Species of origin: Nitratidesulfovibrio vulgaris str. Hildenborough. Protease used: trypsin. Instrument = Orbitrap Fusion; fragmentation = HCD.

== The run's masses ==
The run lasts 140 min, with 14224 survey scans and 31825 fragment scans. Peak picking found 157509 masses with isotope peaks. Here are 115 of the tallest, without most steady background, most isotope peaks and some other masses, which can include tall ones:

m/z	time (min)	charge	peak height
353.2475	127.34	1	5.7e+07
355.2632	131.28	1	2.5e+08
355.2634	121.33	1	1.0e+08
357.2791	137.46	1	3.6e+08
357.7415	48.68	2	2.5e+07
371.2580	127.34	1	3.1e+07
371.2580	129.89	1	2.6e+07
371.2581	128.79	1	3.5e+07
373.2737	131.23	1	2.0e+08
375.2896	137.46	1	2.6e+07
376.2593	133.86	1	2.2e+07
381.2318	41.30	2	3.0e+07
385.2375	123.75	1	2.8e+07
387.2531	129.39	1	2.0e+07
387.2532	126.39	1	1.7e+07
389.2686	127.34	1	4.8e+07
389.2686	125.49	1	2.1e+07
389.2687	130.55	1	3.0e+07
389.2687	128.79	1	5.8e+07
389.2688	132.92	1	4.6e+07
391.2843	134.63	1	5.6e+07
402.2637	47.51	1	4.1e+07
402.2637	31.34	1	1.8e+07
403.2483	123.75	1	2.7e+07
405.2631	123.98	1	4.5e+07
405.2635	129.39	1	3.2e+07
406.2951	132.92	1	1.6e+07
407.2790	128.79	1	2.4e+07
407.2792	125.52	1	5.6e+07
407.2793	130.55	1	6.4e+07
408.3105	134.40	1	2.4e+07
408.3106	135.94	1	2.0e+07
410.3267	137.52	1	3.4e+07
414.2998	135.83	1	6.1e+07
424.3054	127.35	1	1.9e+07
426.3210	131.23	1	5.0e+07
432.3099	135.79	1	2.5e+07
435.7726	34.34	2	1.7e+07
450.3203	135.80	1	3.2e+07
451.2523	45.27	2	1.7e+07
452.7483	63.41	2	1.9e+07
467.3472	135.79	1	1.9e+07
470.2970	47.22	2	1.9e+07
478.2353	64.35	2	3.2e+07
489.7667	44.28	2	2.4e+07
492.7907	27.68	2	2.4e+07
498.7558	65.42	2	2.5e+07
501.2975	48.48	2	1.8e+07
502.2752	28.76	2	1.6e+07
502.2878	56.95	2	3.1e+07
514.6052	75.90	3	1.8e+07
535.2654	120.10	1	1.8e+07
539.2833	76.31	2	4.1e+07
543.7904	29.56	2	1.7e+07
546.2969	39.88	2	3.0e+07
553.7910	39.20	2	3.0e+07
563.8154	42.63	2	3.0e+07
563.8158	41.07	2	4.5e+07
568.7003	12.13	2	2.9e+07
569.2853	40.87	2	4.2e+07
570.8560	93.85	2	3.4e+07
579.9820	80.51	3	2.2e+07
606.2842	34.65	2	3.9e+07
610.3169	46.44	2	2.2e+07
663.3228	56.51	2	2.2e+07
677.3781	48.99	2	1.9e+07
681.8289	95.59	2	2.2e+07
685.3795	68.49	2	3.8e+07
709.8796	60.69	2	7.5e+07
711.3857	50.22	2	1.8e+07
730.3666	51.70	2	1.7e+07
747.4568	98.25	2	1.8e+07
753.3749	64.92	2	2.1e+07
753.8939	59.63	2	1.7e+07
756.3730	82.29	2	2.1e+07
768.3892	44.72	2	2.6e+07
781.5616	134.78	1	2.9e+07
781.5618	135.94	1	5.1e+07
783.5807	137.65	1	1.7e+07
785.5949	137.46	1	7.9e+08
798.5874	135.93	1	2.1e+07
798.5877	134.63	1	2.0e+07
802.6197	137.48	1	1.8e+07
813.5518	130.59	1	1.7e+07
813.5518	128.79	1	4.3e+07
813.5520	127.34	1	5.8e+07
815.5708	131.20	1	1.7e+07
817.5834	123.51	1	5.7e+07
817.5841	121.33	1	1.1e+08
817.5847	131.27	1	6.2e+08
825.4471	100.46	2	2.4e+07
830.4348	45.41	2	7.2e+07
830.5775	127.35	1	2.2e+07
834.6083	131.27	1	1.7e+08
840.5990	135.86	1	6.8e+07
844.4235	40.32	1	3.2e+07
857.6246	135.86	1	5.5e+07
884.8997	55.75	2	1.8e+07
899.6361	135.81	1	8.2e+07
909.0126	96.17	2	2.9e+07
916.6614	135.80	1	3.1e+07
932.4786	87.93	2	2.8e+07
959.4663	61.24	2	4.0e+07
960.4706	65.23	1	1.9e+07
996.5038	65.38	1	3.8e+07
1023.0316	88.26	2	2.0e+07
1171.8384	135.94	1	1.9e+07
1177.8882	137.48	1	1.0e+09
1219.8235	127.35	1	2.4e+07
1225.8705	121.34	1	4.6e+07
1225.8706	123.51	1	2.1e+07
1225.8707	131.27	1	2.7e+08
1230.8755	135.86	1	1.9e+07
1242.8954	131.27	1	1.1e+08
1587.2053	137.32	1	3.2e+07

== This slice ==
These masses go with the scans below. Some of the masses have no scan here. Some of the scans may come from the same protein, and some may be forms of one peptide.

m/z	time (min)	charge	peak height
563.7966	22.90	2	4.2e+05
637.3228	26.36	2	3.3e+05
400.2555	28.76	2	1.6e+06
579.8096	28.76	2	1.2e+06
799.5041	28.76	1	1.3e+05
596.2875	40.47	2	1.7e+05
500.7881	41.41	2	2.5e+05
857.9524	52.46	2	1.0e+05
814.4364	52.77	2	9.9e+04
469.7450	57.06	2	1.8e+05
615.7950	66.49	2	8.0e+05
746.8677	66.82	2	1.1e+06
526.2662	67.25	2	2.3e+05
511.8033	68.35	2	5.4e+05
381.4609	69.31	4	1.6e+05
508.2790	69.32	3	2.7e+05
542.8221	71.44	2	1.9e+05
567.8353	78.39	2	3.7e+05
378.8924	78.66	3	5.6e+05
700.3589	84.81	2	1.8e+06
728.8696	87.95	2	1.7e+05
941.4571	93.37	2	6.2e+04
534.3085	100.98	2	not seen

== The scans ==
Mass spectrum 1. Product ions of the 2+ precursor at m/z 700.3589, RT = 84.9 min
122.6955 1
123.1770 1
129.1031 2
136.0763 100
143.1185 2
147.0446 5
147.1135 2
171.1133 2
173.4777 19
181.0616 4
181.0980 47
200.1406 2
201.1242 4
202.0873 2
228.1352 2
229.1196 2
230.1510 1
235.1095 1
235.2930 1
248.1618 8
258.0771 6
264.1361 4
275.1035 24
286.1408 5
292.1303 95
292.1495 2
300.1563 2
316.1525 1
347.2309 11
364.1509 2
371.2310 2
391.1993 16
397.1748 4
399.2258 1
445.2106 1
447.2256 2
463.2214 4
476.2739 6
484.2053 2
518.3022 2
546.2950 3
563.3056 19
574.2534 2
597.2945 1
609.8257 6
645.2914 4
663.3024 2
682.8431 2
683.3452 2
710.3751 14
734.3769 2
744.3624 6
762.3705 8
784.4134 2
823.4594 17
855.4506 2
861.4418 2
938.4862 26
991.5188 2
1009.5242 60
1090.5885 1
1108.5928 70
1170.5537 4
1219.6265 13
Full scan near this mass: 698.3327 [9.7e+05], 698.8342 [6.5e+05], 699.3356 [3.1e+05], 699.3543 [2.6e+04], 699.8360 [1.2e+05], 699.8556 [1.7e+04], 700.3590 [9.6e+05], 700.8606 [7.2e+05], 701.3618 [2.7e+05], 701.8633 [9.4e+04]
Identified fragments: 129.1031 = y(1)-H2O | 136.0763 = imm. Y | 143.1185 = int(VA-CO) | 147.1135 = y(1) | 171.1133 = int(VA) | 200.1406 = int(QV-CO) | 201.1242 = int(VT) | 228.1352 = int(QV) | 229.1196 = int(DL) | 230.1510 = y(2)-H2O | 235.1095 = int(FS) | 248.1618 = y(2) | 264.1361 = a(2) | 275.1035 = b(2)-NH3 | 286.1408 = int(VAD) | 292.1303 = b(2) | 300.1563 = int(ADL) | 316.1525 = int(SEV) | 347.2309 = y(3) | 364.1509 = int(FSE) | 391.1993 = b(3) | 399.2258 = int(VADL) | 445.2106 = b(4)-NH3 | 447.2256 = int(ADLF) | 463.2214 = int(DLFS) | 476.2739 = y(4) | 563.3056 = y(5) | 609.8257 = y(11)-H2O++ | 710.3751 = y(6) | 823.4594 = y(7) | 938.4862 = y(8) | 991.5188 = y(9)-H2O | 1009.5242 = y(9) | 1090.5885 = y(10)-H2O | 1108.5928 = y(10) | 1219.6265 = y(11)-NH3
Assignment: YQVADLFSEVTK
P(correct): 0.99
Other contenders: none
Protein: Iron-sulfur cluster-binding protein (DVU_3033, Q726S3)

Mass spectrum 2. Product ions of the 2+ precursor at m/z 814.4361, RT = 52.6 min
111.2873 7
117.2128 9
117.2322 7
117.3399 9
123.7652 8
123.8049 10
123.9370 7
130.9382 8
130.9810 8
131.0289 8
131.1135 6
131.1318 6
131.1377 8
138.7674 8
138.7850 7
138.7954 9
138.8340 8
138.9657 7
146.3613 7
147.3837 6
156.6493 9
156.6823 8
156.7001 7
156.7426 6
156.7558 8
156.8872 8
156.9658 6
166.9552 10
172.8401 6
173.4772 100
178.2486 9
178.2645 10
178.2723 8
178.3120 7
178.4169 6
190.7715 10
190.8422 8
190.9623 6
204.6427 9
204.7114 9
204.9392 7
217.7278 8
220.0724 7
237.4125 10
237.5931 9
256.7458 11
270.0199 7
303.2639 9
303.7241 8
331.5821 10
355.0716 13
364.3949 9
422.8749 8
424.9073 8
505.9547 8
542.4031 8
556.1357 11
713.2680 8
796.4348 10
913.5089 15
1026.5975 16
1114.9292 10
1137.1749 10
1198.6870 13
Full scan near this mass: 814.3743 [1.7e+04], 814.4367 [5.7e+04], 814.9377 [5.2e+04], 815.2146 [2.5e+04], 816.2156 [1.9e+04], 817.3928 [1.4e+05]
Identified fragments: 796.4348 = b(9)-H2O | 913.5089 = y(8) | 1026.5975 = y(9) | 1198.6870 = y(11)
Assignment: EGAATTALVLEAQPTR
P(correct): 0.60
Other contenders: none
Protein: HD domain protein (DVU_2515, Q728T7), if the peptide is right

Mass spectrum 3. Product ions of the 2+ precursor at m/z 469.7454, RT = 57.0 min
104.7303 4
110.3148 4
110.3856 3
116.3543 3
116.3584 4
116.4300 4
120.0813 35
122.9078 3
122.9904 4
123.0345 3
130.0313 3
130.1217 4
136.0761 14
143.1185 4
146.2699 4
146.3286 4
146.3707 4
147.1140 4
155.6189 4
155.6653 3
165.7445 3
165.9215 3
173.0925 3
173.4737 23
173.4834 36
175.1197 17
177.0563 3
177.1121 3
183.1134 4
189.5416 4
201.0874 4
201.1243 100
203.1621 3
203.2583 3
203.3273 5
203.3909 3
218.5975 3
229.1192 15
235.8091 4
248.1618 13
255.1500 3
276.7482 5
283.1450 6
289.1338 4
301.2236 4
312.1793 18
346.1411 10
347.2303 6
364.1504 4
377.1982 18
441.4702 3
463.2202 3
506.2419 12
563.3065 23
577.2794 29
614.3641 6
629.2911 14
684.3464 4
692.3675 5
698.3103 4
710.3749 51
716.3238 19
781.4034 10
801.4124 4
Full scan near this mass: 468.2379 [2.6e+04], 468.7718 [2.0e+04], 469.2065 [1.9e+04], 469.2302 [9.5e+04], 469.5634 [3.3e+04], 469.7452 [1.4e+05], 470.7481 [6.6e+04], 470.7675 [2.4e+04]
Relative to scan 1, this peptide measures about 461.23 Da lighter. The peaks in common include scan 1's y(1), y(2), y(3), y(5) and y(6).
Identified fragments: 120.0813 = imm. F | 147.1140 = y(1) | 201.1243 = a(2) | 229.1192 = b(2) | 248.1618 = y(2) | 346.1411 = int(FSE-H2O) | 347.2303 = y(3) | 364.1504 = int(FSE) | 463.2202 = b(4) | 563.3065 = y(5) | 692.3675 = y(6)-H2O | 710.3749 = y(6)
Assignment: DLFSEVTK
P(correct): 0.99
Other contenders: none
Protein: Iron-sulfur cluster-binding protein (DVU_3033, Q726S3)

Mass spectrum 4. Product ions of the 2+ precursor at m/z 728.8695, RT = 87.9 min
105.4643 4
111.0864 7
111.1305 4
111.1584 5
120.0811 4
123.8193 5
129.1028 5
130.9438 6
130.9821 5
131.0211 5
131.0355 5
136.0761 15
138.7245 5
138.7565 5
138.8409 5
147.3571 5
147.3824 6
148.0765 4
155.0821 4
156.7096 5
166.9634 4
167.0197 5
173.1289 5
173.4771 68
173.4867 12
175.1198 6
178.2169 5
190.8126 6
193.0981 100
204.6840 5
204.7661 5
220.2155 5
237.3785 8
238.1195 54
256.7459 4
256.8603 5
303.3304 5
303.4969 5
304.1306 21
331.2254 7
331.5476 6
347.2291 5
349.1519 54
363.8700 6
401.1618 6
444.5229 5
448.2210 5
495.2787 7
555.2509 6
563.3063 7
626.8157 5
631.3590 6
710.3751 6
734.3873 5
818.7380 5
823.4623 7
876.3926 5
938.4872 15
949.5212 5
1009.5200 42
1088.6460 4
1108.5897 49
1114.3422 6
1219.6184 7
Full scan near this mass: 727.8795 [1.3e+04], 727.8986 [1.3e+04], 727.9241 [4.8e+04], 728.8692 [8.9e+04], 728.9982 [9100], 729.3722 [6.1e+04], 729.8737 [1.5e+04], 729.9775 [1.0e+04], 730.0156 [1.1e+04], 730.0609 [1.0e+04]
Compared with scan 1, the neutral mass is about 57.02 Da heavier. Recurring here: that scan's y(3), y(5), y(6), y(7), y(8), y(9) and y(10). Moved by the same mass: scan 1's b(2) to 349.1519, b(3) to 448.2210.
Identified fragments: 120.0811 = imm. F | 129.1028 = y(1)-H2O | 136.0761 = imm. Y | 193.0981 = a(1) | 347.2291 = y(3) | 349.1519 = b(2) | 448.2210 = b(3) | 563.3063 = y(5) | 710.3751 = y(6) | 823.4623 = y(7) | 938.4872 = y(8) | 1009.5200 = y(9) | 1108.5897 = y(10) | 1219.6184 = y(11)-NH3
Assignment: (cam)-YQVADLFSEVTK
P(correct): 0.70
Other contenders: none
Protein: Iron-sulfur cluster-binding protein (DVU_3033, Q726S3), if the peptide is right

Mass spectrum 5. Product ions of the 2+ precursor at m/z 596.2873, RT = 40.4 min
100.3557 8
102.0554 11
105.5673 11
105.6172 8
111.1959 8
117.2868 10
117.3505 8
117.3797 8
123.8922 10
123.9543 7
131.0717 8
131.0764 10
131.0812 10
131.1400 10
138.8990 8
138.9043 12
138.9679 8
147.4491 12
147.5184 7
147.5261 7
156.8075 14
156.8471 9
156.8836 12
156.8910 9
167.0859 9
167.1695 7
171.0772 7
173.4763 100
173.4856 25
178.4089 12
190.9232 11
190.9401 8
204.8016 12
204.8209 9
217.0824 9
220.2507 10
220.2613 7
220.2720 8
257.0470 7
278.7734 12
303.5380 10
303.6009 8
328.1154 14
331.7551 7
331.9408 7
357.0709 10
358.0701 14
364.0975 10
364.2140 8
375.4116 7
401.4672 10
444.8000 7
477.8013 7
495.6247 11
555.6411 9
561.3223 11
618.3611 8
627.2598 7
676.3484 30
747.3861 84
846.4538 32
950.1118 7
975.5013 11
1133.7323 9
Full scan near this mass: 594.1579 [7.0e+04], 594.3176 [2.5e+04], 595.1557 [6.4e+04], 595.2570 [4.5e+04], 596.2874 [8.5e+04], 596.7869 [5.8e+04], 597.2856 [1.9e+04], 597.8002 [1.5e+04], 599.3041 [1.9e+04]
Identified fragments: 102.0554 = a(1) | 217.0824 = b(2) | 328.1154 = b(3)-H2O | 561.3223 = y(4) | 676.3484 = y(5) | 747.3861 = y(6) | 846.4538 = y(7) | 975.5013 = y(8)
Assignment: ESEVADIC(cam)LR
P(correct): 0.99
Other contenders: none
Protein: HD domain protein (DVU_2515, Q728T7)

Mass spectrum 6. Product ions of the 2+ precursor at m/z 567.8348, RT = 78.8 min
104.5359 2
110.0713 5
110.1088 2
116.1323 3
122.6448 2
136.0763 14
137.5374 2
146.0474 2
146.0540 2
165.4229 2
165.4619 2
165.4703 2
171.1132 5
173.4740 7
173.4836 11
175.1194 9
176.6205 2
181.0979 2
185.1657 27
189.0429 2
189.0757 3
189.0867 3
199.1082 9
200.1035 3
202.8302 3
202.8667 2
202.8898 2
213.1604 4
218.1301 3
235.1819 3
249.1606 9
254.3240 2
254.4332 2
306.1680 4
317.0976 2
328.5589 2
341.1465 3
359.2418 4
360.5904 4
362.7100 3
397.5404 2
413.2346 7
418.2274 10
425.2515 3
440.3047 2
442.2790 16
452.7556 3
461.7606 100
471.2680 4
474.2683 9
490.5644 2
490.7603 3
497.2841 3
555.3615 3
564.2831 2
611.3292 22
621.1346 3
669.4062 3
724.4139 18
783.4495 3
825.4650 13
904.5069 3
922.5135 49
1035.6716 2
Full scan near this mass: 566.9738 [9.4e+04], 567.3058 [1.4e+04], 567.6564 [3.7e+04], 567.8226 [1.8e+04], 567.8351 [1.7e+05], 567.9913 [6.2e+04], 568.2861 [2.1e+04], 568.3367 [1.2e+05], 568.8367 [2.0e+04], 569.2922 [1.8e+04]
Identified fragments: 110.0713 = imm. H | 171.1132 = int(PT-CO) | 175.1194 = y(1) | 181.0979 = int(PT-H2O) | 185.1657 = a(2) | 199.1082 = int(PT) | 213.1604 = b(2) | 306.1680 = y(5)++ | 359.2418 = y(3) | 362.7100 = y(6)++ | 413.2346 = y(7)++ | 452.7556 = y(8)-H2O++ | 461.7606 = y(8)++ | 474.2683 = y(4) | 564.2831 = int(PTLHD) | 611.3292 = y(5) | 724.4139 = y(6) | 825.4650 = y(7) | 904.5069 = y(8)-H2O | 922.5135 = y(8)
Assignment: LVPTLHDALR
P(correct): 0.99
Other contenders: none
Protein: Iron-sulfur cluster-binding protein (DVU_3033, Q726S3)

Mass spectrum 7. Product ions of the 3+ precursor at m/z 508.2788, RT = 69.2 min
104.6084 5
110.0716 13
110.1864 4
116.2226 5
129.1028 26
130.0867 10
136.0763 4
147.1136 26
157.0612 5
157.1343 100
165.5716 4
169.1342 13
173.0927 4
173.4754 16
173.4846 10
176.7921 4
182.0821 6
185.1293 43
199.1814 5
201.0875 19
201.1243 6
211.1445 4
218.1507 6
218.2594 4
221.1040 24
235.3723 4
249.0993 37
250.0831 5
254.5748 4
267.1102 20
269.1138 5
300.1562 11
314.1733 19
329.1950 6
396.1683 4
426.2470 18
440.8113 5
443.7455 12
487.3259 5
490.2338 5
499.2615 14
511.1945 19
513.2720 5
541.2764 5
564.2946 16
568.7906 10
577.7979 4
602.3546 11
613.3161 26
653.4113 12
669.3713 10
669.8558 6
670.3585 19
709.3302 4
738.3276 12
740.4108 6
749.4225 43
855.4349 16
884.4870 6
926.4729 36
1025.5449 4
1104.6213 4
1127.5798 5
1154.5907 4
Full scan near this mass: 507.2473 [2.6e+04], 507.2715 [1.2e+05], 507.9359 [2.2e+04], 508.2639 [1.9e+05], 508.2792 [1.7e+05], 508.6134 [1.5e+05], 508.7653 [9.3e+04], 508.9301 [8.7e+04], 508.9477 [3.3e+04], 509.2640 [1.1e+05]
Identified fragments: 110.0716 = imm. H | 129.1028 = y(1)-H2O | 130.0867 = y(1)-NH3 | 147.1136 = y(1) | 157.1343 = a(2) | 173.0927 = int(AE-CO) | 185.1293 = b(2) | 201.0875 = int(AE) | 201.1243 = y(2)-NH3 | 218.1507 = y(2) | 300.1562 = int(AEV) | 314.1733 = int(IAE) | 426.2470 = y(4) | 513.2720 = y(10)++ | 541.2764 = y(5) | 568.7906 = y(11)-H2O++ | 577.7979 = y(11)++ | 613.3161 = y(12)++ | 669.3713 = y(6) | 669.8558 = y(13)++ | 740.4108 = y(7) | 855.4349 = y(8) | 926.4729 = y(9) | 1025.5449 = y(10) | 1154.5907 = y(11)
Assignment: AIIAEVADAKDHAAK
P(correct): 0.99
Other contenders: none
Protein: Iron-sulfur cluster-binding protein (DVU_3033, Q726S3)

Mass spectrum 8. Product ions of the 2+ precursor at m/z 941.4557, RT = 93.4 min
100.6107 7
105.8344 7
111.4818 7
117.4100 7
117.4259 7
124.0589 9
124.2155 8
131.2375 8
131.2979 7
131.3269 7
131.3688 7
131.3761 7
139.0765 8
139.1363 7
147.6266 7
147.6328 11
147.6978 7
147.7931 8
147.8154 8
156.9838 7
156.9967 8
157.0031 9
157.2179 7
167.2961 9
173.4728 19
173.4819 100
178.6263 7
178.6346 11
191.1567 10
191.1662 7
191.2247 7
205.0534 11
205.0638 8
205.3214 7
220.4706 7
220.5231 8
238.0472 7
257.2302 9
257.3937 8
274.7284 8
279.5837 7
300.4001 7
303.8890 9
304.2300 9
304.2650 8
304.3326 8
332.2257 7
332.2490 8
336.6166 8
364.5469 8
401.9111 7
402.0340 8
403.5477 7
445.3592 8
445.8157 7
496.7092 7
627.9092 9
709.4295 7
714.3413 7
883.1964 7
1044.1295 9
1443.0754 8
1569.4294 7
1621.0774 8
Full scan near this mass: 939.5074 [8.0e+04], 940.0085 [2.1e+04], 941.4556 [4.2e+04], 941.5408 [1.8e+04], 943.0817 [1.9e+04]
Identified fragments: nothing assigned
Assignment: no peptide assigned

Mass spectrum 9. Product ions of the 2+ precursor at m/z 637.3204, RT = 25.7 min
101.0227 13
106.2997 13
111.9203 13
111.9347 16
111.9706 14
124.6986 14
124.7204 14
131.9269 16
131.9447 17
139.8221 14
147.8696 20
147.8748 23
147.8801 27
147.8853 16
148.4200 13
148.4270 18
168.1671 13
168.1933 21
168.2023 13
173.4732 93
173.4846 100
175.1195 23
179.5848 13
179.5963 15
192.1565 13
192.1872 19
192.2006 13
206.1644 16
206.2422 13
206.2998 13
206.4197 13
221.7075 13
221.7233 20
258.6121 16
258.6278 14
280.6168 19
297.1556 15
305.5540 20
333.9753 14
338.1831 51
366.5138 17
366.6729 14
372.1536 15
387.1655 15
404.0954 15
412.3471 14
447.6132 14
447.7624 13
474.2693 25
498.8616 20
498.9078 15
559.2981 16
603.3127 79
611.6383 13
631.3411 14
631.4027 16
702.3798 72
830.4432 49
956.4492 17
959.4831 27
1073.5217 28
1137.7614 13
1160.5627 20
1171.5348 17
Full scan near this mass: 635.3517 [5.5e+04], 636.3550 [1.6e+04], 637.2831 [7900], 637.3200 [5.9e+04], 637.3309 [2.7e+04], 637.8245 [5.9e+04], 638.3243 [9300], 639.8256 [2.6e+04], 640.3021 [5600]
Identified fragments: 175.1195 = y(1) | 297.1556 = b(3)-H2O | 372.1536 = int(NEQ) | 474.2693 = y(4) | 603.3127 = y(5) | 702.3798 = y(6) | 830.4432 = y(7) | 959.4831 = y(8) | 1073.5217 = y(9) | 1160.5627 = y(10)
Assignment: LSNEQVEEVAR
P(correct): 0.99
Other contenders: none
Protein: HD domain protein (DVU_2515, Q728T7)

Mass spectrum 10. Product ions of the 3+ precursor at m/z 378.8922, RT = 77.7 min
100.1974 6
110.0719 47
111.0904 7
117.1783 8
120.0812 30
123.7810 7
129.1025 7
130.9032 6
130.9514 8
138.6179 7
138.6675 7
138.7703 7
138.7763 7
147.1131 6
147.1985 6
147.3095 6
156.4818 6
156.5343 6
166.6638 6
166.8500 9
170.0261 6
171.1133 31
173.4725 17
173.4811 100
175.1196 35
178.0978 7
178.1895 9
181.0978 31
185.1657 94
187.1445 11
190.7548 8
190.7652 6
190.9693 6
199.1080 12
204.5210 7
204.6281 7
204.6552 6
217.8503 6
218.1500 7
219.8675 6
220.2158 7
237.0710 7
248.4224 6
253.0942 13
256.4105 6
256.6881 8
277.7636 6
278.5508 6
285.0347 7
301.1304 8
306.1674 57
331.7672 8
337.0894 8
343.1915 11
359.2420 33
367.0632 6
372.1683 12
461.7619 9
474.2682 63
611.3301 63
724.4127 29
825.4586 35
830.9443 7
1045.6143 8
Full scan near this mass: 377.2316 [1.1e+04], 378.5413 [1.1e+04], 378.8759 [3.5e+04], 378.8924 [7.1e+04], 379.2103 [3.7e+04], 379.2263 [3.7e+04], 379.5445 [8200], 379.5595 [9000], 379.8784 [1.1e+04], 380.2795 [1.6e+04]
The same neutral mass as scan 6, at another charge. Recurring here: that scan's y(1), y(3), y(4), y(5), y(5)++, y(6), y(7) and y(8)++.
Identified fragments: 110.0719 = imm. H | 171.1133 = int(PT-CO) | 175.1196 = y(1) | 181.0978 = int(PT-H2O) | 185.1657 = a(2) | 199.1080 = int(PT) | 253.0942 = int(HD) | 306.1674 = y(5)++ | 359.2420 = y(3) | 461.7619 = y(8)++ | 474.2682 = y(4) | 611.3301 = y(5) | 724.4127 = y(6) | 825.4586 = y(7)
Assignment: LVPTLHDALR
P(correct): 0.99
Other contenders: none
Protein: Iron-sulfur cluster-binding protein (DVU_3033, Q726S3)

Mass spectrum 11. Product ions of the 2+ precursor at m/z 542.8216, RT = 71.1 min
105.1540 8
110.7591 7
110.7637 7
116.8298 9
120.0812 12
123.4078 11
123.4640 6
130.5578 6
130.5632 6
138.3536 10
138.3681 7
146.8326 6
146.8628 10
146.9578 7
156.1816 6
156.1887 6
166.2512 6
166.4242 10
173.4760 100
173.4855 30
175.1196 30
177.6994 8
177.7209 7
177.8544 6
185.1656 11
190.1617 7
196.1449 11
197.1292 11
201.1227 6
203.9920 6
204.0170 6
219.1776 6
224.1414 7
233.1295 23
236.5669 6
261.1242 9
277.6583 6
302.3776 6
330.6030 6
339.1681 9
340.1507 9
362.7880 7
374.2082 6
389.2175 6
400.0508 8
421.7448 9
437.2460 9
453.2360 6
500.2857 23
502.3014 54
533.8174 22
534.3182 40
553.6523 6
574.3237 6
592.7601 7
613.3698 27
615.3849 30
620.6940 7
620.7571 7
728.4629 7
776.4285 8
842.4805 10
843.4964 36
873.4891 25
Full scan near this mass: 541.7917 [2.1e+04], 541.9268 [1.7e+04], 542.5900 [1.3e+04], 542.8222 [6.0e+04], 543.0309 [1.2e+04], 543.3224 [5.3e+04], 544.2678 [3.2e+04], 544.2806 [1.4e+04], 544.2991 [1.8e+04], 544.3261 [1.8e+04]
Identified fragments: 175.1196 = y(1) | 224.1414 = b(2)-H2O | 339.1681 = b(3)-H2O | 340.1507 = b(3)-NH3 | 389.2175 = y(3) | 453.2360 = b(4)-NH3 | 502.3014 = y(4) | 533.8174 = parent-H2O++ | 615.3849 = y(5) | 728.4629 = y(6) | 843.4964 = y(7)
Assignment: QLDLILVDR
P(correct): 0.99
Other contenders: none
Protein: HD domain protein (DVU_2515, Q728T7)

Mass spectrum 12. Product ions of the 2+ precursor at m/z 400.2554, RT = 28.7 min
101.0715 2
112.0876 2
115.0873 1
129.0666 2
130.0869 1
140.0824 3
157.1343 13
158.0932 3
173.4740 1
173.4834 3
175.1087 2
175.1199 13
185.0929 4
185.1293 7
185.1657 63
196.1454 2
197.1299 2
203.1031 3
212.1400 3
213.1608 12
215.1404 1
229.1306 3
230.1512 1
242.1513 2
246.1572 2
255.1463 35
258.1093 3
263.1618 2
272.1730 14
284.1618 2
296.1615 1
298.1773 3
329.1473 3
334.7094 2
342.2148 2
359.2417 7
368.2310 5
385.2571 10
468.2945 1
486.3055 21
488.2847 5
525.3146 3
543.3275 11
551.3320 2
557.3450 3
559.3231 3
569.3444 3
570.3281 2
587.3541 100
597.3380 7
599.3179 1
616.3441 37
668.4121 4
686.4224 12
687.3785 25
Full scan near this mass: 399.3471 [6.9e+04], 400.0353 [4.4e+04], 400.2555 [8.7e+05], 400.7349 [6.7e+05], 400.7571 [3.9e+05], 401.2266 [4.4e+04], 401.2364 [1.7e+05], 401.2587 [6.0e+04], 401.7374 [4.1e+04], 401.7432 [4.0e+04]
Identified fragments: 112.0876 = imm. R-NH3 | 158.0932 = y(1)-NH3 | 175.1087 = int(TT-CO) | 175.1199 = y(1) | 185.0929 = int(TT-H2O) | 185.1657 = a(2) | 197.1299 = int(TL-H2O) | 203.1031 = int(TT) | 213.1608 = b(2) | 215.1404 = int(TL) | 255.1463 = y(2)-NH3 | 272.1730 = y(2) | 334.7094 = y(6)-H2O++ | 368.2310 = y(3)-NH3 | 385.2571 = y(3) | 468.2945 = y(4)-H2O | 486.3055 = y(4) | 569.3444 = y(5)-H2O | 570.3281 = y(5)-NH3 | 587.3541 = y(5) | 668.4121 = y(6)-H2O | 686.4224 = y(6)
Assignment: LVTTLPR
P(correct): 0.99
Other contenders: none
Protein: Iron-sulfur cluster-binding protein (DVU_3033, Q726S3)
Likely interfering peptide: LAGAEIAR (2+), giving 185.1293 = b(2) | 242.1513 = b(3) | 246.1572 = y(2) | 359.2417 = y(3) | 488.2847 = y(4) | 559.3231 = y(5) | 616.3441 = y(6) | 687.3785 = y(7)

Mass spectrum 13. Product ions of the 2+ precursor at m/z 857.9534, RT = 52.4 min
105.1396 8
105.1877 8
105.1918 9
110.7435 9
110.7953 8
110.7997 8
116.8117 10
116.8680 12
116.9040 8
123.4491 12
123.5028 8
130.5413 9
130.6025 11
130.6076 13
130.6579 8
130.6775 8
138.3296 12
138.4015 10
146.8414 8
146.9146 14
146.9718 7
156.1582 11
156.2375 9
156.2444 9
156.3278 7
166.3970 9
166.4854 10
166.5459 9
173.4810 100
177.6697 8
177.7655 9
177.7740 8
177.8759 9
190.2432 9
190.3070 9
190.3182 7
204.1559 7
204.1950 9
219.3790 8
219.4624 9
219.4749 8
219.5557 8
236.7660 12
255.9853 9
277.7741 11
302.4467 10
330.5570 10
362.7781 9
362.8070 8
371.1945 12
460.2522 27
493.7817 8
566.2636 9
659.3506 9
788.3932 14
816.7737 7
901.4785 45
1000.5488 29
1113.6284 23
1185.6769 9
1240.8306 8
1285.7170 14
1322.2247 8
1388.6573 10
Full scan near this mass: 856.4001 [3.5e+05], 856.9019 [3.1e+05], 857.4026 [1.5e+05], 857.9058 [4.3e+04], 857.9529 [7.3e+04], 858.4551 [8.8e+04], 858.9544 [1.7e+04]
Identified fragments: 460.2522 = y(4) | 659.3506 = y(6) | 788.3932 = y(7) | 901.4785 = y(8) | 1000.5488 = y(9) | 1113.6284 = y(10) | 1285.7170 = y(12)
Assignment: EGAATTALVLEAQPTRS
P(correct): 0.90
Other contenders: none
Protein: HD domain protein (DVU_2515, Q728T7)

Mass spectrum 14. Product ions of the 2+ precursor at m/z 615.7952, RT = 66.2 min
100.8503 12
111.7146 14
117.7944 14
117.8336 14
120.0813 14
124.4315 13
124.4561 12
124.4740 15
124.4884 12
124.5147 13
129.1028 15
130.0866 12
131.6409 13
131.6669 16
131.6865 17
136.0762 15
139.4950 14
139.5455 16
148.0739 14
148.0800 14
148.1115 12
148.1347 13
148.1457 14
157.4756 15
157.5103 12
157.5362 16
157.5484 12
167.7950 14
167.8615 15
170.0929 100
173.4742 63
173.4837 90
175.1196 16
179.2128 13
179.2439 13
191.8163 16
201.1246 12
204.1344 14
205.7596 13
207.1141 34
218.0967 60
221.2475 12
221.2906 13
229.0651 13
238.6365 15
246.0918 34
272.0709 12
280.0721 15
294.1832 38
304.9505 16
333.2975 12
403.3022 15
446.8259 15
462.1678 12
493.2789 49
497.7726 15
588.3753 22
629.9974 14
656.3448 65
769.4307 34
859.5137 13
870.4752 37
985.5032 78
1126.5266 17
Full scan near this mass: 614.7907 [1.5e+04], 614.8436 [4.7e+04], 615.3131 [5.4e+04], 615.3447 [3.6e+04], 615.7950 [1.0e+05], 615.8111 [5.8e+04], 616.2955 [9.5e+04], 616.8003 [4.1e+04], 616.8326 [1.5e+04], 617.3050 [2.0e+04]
Identified fragments: 120.0813 = imm. F | 129.1028 = y(1)-H2O | 130.0866 = y(1)-NH3 | 136.0762 = imm. Y | 218.0967 = a(2) | 229.0651 = b(2)-NH3 | 246.0918 = b(2) | 294.1832 = y(2) | 462.1678 = b(4) | 493.2789 = y(4) | 656.3448 = y(5) | 769.4307 = y(6) | 870.4752 = y(7) | 985.5032 = y(8)
Assignment: NMDTLYAQFK
P(correct): 0.99
Other contenders: none
Protein: Iron-sulfur cluster-binding protein (DVU_3033, Q726S3)

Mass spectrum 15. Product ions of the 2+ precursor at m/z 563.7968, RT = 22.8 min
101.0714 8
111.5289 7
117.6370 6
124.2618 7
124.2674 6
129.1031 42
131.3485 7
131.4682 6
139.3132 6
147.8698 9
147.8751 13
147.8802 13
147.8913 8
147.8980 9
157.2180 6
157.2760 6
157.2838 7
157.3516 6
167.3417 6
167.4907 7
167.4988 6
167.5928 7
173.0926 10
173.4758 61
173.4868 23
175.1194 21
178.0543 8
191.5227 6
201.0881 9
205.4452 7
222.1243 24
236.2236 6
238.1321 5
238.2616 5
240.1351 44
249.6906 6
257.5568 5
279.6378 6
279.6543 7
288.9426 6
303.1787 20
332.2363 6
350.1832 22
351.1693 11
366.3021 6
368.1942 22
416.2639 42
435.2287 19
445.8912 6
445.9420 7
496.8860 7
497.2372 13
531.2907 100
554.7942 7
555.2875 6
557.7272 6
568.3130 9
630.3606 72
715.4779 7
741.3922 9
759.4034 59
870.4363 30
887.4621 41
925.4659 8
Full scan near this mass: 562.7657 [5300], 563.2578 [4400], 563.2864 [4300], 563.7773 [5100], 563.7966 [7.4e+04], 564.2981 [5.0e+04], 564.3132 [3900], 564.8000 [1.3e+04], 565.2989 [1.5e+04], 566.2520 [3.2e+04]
Identified fragments: 101.0714 = imm. Q | 175.1194 = y(1) | 222.1243 = b(2)-H2O | 240.1351 = b(2) | 303.1787 = y(2) | 350.1832 = b(3)-H2O | 351.1693 = b(3)-NH3 | 368.1942 = b(3) | 416.2639 = y(3) | 435.2287 = y(7)-H2O++ | 497.2372 = b(4) | 531.2907 = y(4) | 554.7942 = parent-H2O++ | 555.2875 = parent-NH3++ | 630.3606 = y(5) | 741.3922 = y(6)-H2O | 759.4034 = y(6) | 870.4363 = y(7)-NH3 | 887.4621 = y(7)
Assignment: (pyro)-QKQEVDIQR
P(correct): 0.99
Other contenders: none
Protein: Iron-sulfur cluster-binding protein (DVU_3033, Q726S3)

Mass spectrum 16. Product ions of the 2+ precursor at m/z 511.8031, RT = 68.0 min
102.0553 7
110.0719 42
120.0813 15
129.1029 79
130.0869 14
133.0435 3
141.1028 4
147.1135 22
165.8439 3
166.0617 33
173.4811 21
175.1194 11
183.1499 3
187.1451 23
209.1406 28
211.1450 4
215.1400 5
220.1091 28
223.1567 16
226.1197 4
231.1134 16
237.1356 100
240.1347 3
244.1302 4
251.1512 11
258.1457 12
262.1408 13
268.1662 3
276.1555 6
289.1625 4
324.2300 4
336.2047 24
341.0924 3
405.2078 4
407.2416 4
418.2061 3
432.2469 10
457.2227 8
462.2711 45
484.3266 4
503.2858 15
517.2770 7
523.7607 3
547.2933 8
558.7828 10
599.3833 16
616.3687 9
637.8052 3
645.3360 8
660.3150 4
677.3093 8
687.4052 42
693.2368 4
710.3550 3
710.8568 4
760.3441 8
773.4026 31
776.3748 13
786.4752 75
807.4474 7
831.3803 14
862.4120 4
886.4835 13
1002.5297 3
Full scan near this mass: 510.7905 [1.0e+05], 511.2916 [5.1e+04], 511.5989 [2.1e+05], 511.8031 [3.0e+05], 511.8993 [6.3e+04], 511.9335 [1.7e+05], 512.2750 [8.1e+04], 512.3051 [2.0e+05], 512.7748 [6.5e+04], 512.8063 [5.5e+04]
Identified fragments: 110.0719 = imm. H | 129.1029 = y(1)-H2O | 130.0869 = y(1)-NH3 | 147.1135 = y(1) | 209.1406 = a(2) | 237.1356 = b(2) | 244.1302 = y(2)-H2O | 262.1408 = y(2) | 336.2047 = b(3) | 407.2416 = b(4) | 432.2469 = y(4) | 462.2711 = y(9)++ | 503.2858 = y(5) | 616.3687 = y(6) | 687.4052 = y(7) | 786.4752 = y(8)
Assignment: VHVALAGLDK
P(correct): 0.99
Other contenders: none
Protein: Iron-sulfur cluster-binding protein (DVU_3033, Q726S3)

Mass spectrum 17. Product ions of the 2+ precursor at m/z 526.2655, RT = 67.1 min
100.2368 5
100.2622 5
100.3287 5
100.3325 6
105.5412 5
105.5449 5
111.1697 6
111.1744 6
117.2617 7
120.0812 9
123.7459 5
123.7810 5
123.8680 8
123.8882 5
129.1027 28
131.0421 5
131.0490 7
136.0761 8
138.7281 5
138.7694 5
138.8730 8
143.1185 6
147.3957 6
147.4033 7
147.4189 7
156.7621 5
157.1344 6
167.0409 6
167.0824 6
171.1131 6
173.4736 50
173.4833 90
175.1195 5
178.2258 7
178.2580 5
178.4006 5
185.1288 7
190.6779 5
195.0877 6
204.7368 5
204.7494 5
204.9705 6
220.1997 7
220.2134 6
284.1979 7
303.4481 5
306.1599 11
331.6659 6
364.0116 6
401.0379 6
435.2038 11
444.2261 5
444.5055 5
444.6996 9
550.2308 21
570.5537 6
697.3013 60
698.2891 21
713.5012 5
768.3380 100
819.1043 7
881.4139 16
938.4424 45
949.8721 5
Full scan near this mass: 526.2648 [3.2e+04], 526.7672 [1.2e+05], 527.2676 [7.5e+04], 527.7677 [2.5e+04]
Identified fragments: 120.0812 = imm. F | 143.1185 = a(2) | 171.1131 = b(2) | 175.1195 = y(1) | 284.1979 = b(3) | 306.1599 = y(2) | 435.2038 = y(3) | 550.2308 = y(4) | 697.3013 = y(5) | 768.3380 = y(6) | 881.4139 = y(7) | 938.4424 = y(8)
Assignment: LGLAFDEMR
P(correct): 0.99
Other contenders: none
Protein: HD domain protein (DVU_2515, Q728T7)

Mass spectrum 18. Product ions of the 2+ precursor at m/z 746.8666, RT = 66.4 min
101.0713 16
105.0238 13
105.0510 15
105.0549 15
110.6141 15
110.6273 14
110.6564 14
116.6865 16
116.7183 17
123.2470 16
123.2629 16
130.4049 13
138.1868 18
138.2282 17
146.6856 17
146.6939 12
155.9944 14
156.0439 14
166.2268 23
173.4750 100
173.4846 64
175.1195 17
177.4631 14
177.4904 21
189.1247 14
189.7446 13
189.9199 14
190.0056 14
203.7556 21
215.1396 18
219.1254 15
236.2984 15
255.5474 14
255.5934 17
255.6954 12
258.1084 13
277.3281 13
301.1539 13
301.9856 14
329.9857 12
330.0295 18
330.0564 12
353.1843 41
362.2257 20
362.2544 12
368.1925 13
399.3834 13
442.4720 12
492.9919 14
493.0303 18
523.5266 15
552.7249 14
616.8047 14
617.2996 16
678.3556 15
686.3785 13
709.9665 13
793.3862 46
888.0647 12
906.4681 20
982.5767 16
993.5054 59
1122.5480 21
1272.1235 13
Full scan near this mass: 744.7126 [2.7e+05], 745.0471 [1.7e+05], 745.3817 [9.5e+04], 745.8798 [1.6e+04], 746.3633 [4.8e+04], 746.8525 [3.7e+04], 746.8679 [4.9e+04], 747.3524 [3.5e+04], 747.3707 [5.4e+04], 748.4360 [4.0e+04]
Identified fragments: 101.0713 = imm. Q | 175.1195 = y(1) | 215.1396 = a(2) | 353.1843 = b(3)-H2O | 616.8047 = y(10)-H2O++ | 617.2996 = y(10)-NH3++ | 678.3556 = y(5) | 793.3862 = y(6) | 906.4681 = y(7) | 993.5054 = y(8) | 1122.5480 = y(9)
Assignment: ELQESLDNEFLR
P(correct): 0.99
Other contenders: none
Protein: Iron-sulfur cluster-binding protein (DVU_3033, Q726S3)

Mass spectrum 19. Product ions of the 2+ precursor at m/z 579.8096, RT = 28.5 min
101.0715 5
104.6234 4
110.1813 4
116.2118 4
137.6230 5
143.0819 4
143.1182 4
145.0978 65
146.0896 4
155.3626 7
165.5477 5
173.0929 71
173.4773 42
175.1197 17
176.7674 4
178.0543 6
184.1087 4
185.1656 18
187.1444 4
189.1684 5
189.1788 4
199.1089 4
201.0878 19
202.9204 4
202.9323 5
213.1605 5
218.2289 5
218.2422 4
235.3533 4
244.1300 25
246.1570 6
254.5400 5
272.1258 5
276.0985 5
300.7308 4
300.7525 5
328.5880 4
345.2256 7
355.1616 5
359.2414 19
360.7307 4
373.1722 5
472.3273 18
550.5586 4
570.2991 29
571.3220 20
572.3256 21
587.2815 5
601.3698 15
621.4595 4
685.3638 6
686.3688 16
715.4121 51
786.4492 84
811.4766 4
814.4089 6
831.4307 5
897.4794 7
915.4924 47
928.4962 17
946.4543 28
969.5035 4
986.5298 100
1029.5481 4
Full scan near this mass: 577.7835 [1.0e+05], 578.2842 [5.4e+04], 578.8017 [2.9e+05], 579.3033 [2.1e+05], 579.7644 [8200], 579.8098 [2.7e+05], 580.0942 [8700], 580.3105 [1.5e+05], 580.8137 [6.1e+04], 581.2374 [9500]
Identified fragments: 143.0819 = int(AA) | 145.0978 = a(2) | 173.0929 = b(2) | 175.1197 = y(1) | 201.0878 = int(AE) | 244.1300 = b(3) | 246.1570 = y(2) | 272.1258 = int(AAE) | 355.1616 = b(4)-H2O | 359.2414 = y(3) | 373.1722 = b(4) | 472.3273 = y(4) | 601.3698 = y(5) | 715.4121 = y(6) | 786.4492 = y(7) | 897.4794 = y(8)-H2O | 915.4924 = y(8) | 969.5035 = y(9)-NH3 | 986.5298 = y(9)
Assignment: TAAEANEIIAR
P(correct): 0.99
Other contenders: none
Protein: Iron-sulfur cluster-binding protein (DVU_3033, Q726S3)
Likely interfering peptide: QTLENPEGIR (2+), giving 345.2256 = y(3) | 571.3220 = y(5) | 685.3638 = y(6) | 814.4089 = y(7)

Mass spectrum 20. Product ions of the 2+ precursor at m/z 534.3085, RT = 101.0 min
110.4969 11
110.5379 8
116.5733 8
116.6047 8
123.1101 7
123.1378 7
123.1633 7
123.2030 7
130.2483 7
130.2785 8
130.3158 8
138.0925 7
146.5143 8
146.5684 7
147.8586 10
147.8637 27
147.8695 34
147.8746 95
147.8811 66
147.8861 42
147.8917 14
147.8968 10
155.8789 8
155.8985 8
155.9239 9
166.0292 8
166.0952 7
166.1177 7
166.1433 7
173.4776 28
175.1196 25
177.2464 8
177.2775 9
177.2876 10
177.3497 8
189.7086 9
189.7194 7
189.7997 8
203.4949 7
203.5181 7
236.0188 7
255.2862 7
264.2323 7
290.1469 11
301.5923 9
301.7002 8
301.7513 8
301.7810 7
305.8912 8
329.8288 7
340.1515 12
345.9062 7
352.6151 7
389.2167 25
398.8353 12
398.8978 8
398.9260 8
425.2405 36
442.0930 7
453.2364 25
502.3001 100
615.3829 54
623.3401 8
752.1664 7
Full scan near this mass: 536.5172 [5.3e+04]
Relative to scan 11, this peptide measures about 17.03 Da lighter. Shared peaks include that scan's y(1), y(3), y(4) and y(5).
Identified fragments: 175.1196 = y(1) | 290.1469 = y(2) | 340.1515 = b(3) | 389.2167 = y(3) | 425.2405 = a(4) | 453.2364 = b(4) | 502.3001 = y(4) | 615.3829 = y(5)
Assignment: (pyro)-QLDLILVDR
P(correct): 0.99
Other contenders: none
Protein: HD domain protein (DVU_2515, Q728T7)

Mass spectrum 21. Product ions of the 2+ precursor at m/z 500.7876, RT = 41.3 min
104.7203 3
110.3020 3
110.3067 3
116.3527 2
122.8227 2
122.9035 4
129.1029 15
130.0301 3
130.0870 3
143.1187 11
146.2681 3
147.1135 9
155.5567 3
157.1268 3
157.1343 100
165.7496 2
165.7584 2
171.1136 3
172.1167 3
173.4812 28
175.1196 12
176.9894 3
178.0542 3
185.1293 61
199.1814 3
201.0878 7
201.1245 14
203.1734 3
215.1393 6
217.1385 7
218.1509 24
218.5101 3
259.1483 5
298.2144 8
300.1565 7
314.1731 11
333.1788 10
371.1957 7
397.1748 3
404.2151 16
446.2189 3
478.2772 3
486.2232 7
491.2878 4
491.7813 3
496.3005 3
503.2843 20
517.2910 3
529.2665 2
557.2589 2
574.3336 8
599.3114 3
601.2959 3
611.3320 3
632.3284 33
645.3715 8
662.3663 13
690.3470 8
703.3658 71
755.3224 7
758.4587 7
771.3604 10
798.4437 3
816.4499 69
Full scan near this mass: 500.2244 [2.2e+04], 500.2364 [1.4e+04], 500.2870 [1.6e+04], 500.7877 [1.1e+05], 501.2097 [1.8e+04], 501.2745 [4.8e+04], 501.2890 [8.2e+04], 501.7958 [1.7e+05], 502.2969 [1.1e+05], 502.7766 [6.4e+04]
Relative to scan 7, this peptide measures about 522.25 Da lighter. The peaks in common include that scan's b(2), y(1) and y(2). Shifted by that mass: scan 7's y(8) to 333.1788 (y(3) here), y(9) to 404.2151 (y(4) here), y(10) to 503.2843 (y(5) here), y(11) to 632.3284 (y(6) here).
Identified fragments: 129.1029 = y(1)-H2O | 130.0870 = y(1)-NH3 | 143.1187 = int(VA-CO) | 147.1135 = y(1) | 157.1343 = a(2) | 171.1136 = int(VA) | 185.1293 = b(2) | 201.0878 = int(AE) | 201.1245 = y(2)-NH3 | 218.1509 = y(2) | 298.2144 = b(3) | 300.1565 = int(AEV) | 314.1731 = int(IAE) | 333.1788 = y(3) | 371.1957 = int(AEVA) | 404.2151 = y(4) | 491.7813 = parent-H2O++ | 503.2843 = y(5) | 632.3284 = y(6) | 703.3658 = y(7) | 798.4437 = y(8)-H2O | 816.4499 = y(8)
Assignment: AIIAEVADAK
P(correct): 0.99
Other contenders: none
Protein: Iron-sulfur cluster-binding protein (DVU_3033, Q726S3)

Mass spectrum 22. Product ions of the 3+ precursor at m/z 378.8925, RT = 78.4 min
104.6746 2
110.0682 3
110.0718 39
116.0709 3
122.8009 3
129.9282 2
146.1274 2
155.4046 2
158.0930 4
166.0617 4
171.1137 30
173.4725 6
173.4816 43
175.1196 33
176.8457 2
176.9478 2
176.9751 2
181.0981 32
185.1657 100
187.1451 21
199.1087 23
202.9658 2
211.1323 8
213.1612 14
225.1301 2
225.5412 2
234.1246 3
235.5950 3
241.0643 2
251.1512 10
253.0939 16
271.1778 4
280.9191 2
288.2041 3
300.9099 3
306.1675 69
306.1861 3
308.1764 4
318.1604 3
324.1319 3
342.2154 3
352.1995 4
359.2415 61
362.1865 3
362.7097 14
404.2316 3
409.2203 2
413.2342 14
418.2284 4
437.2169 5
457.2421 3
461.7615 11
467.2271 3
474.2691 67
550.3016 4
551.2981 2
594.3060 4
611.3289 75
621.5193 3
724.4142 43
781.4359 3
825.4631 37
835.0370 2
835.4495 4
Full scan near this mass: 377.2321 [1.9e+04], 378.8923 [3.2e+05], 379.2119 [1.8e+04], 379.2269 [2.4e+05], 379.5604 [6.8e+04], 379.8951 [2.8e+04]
The same neutral mass as scan 6, in a different charge state and at about the same time. The peaks in common include that scan's y(4), y(5), y(5)++, y(6), y(6)++, y(7), y(7)++ and y(8)++.
Identified fragments: 110.0718 = imm. H | 158.0930 = y(1)-NH3 | 171.1137 = int(PT-CO) | 175.1196 = y(1) | 181.0981 = int(PT-H2O) | 185.1657 = a(2) | 199.1087 = int(PT) | 213.1612 = b(2) | 251.1512 = int(LH) | 253.0939 = int(HD) | 271.1778 = y(2)-NH3 | 288.2041 = y(2) | 306.1675 = y(5)++ | 308.1764 = y(8)+++ | 324.1319 = int(HDA) | 342.2154 = y(3)-NH3 | 352.1995 = int(TLH) | 359.2415 = y(3) | 362.7097 = y(6)++ | 404.2316 = y(7)-H2O++ | 413.2342 = y(7)++ | 437.2169 = int(LHDA) | 457.2421 = y(4)-NH3 | 461.7615 = y(8)++ | 467.2271 = int(TLHD) | 474.2691 = y(4) | 594.3060 = y(5)-NH3 | 611.3289 = y(5) | 724.4142 = y(6) | 825.4631 = y(7)
Assignment: LVPTLHDALR
P(correct): 0.99
Other contenders: none
Protein: Iron-sulfur cluster-binding protein (DVU_3033, Q726S3)

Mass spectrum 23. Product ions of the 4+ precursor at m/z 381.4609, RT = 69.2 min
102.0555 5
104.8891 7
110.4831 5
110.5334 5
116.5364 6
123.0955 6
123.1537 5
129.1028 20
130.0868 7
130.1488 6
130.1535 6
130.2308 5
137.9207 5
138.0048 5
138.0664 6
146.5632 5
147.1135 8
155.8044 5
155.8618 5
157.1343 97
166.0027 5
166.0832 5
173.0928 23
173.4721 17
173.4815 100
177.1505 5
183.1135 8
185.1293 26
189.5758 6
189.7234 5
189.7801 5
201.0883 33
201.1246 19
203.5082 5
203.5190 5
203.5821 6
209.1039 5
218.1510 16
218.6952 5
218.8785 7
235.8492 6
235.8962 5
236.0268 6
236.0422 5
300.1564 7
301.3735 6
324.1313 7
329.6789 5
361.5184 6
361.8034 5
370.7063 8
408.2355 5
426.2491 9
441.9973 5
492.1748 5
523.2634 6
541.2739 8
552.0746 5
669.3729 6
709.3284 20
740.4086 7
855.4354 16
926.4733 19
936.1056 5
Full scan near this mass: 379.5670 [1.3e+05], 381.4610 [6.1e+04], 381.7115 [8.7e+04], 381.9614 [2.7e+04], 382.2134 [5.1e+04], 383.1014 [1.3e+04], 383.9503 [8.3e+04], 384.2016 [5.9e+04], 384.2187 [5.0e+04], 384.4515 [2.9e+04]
Same neutral mass as scan 7, in a different charge state and at about the same time. Recurring here: that scan's y(1), y(2), y(4), y(5), y(6), y(7), y(8) and y(9).
Identified fragments: 102.0555 = imm. E | 129.1028 = y(1)-H2O | 130.0868 = y(1)-NH3 | 147.1135 = y(1) | 157.1343 = a(2) | 185.1293 = b(2) | 201.1246 = y(2)-NH3 | 218.1510 = y(2) | 300.1564 = int(AEV) | 324.1313 = int(DHA) | 370.7063 = y(7)++ | 408.2355 = y(4)-H2O | 426.2491 = y(4) | 523.2634 = y(5)-H2O | 541.2739 = y(5) | 669.3729 = y(6) | 740.4086 = y(7) | 855.4354 = y(8) | 926.4733 = y(9)
Assignment: AIIAEVADAKDHAAK
P(correct): 0.99
Other contenders: none
Protein: Iron-sulfur cluster-binding protein (DVU_3033, Q726S3)

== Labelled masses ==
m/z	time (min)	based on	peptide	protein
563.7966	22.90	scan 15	(pyro)-QKQEVDIQR	Iron-sulfur cluster-binding protein (Q726S3)
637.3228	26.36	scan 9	LSNEQVEEVAR	HD domain protein (Q728T7)
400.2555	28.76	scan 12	LVTTLPR	Iron-sulfur cluster-binding protein (Q726S3)
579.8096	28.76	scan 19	TAAEANEIIAR	Iron-sulfur cluster-binding protein (Q726S3)
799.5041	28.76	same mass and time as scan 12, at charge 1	LVTTLPR	Iron-sulfur cluster-binding protein (Q726S3)
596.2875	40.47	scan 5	ESEVADIC(cam)LR	HD domain protein (Q728T7)
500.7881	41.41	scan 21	AIIAEVADAK	Iron-sulfur cluster-binding protein (Q726S3)
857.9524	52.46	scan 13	EGAATTALVLEAQPTRS	HD domain protein (Q728T7)
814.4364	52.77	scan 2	EGAATTALVLEAQPTR (uncertain)	HD domain protein (Q728T7), if the peptide is right
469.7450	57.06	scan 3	DLFSEVTK	Iron-sulfur cluster-binding protein (Q726S3)
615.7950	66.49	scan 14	NMDTLYAQFK	Iron-sulfur cluster-binding protein (Q726S3)
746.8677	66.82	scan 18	ELQESLDNEFLR	Iron-sulfur cluster-binding protein (Q726S3)
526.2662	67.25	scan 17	LGLAFDEMR	HD domain protein (Q728T7)
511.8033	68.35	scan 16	VHVALAGLDK	Iron-sulfur cluster-binding protein (Q726S3)
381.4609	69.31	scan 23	AIIAEVADAKDHAAK	Iron-sulfur cluster-binding protein (Q726S3)
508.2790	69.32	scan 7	AIIAEVADAKDHAAK	Iron-sulfur cluster-binding protein (Q726S3)
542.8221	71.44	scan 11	QLDLILVDR	HD domain protein (Q728T7)
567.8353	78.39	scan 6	LVPTLHDALR	Iron-sulfur cluster-binding protein (Q726S3)
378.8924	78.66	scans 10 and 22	LVPTLHDALR	Iron-sulfur cluster-binding protein (Q726S3)
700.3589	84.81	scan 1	YQVADLFSEVTK	Iron-sulfur cluster-binding protein (Q726S3)
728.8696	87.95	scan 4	(cam)-YQVADLFSEVTK (uncertain)	Iron-sulfur cluster-binding protein (Q726S3), if the peptide is right
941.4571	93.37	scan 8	unassigned	-
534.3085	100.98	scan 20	(pyro)-QLDLILVDR	HD domain protein (Q728T7)

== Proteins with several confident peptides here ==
- Scans 1, 3, 6, 7, 10, 12, 14, 15, 16, 18, 19, 21, 22 and 23: 11 peptides of Iron-sulfur cluster-binding protein (DVU_3033, Q726S3). These scans cover residues 13-24, 49-73, 88-98, 162-182 and 226-252 of its 717 residues. Scan 4 may belong here too.
- Scans 5, 9, 11, 13, 17 and 20: 5 peptides of HD domain protein (DVU_2515, Q728T7). These scans cover residues 56-66, 90-98, 102-111, 241-249 and 335-351 of its 351 residues. Scan 2 may belong here too.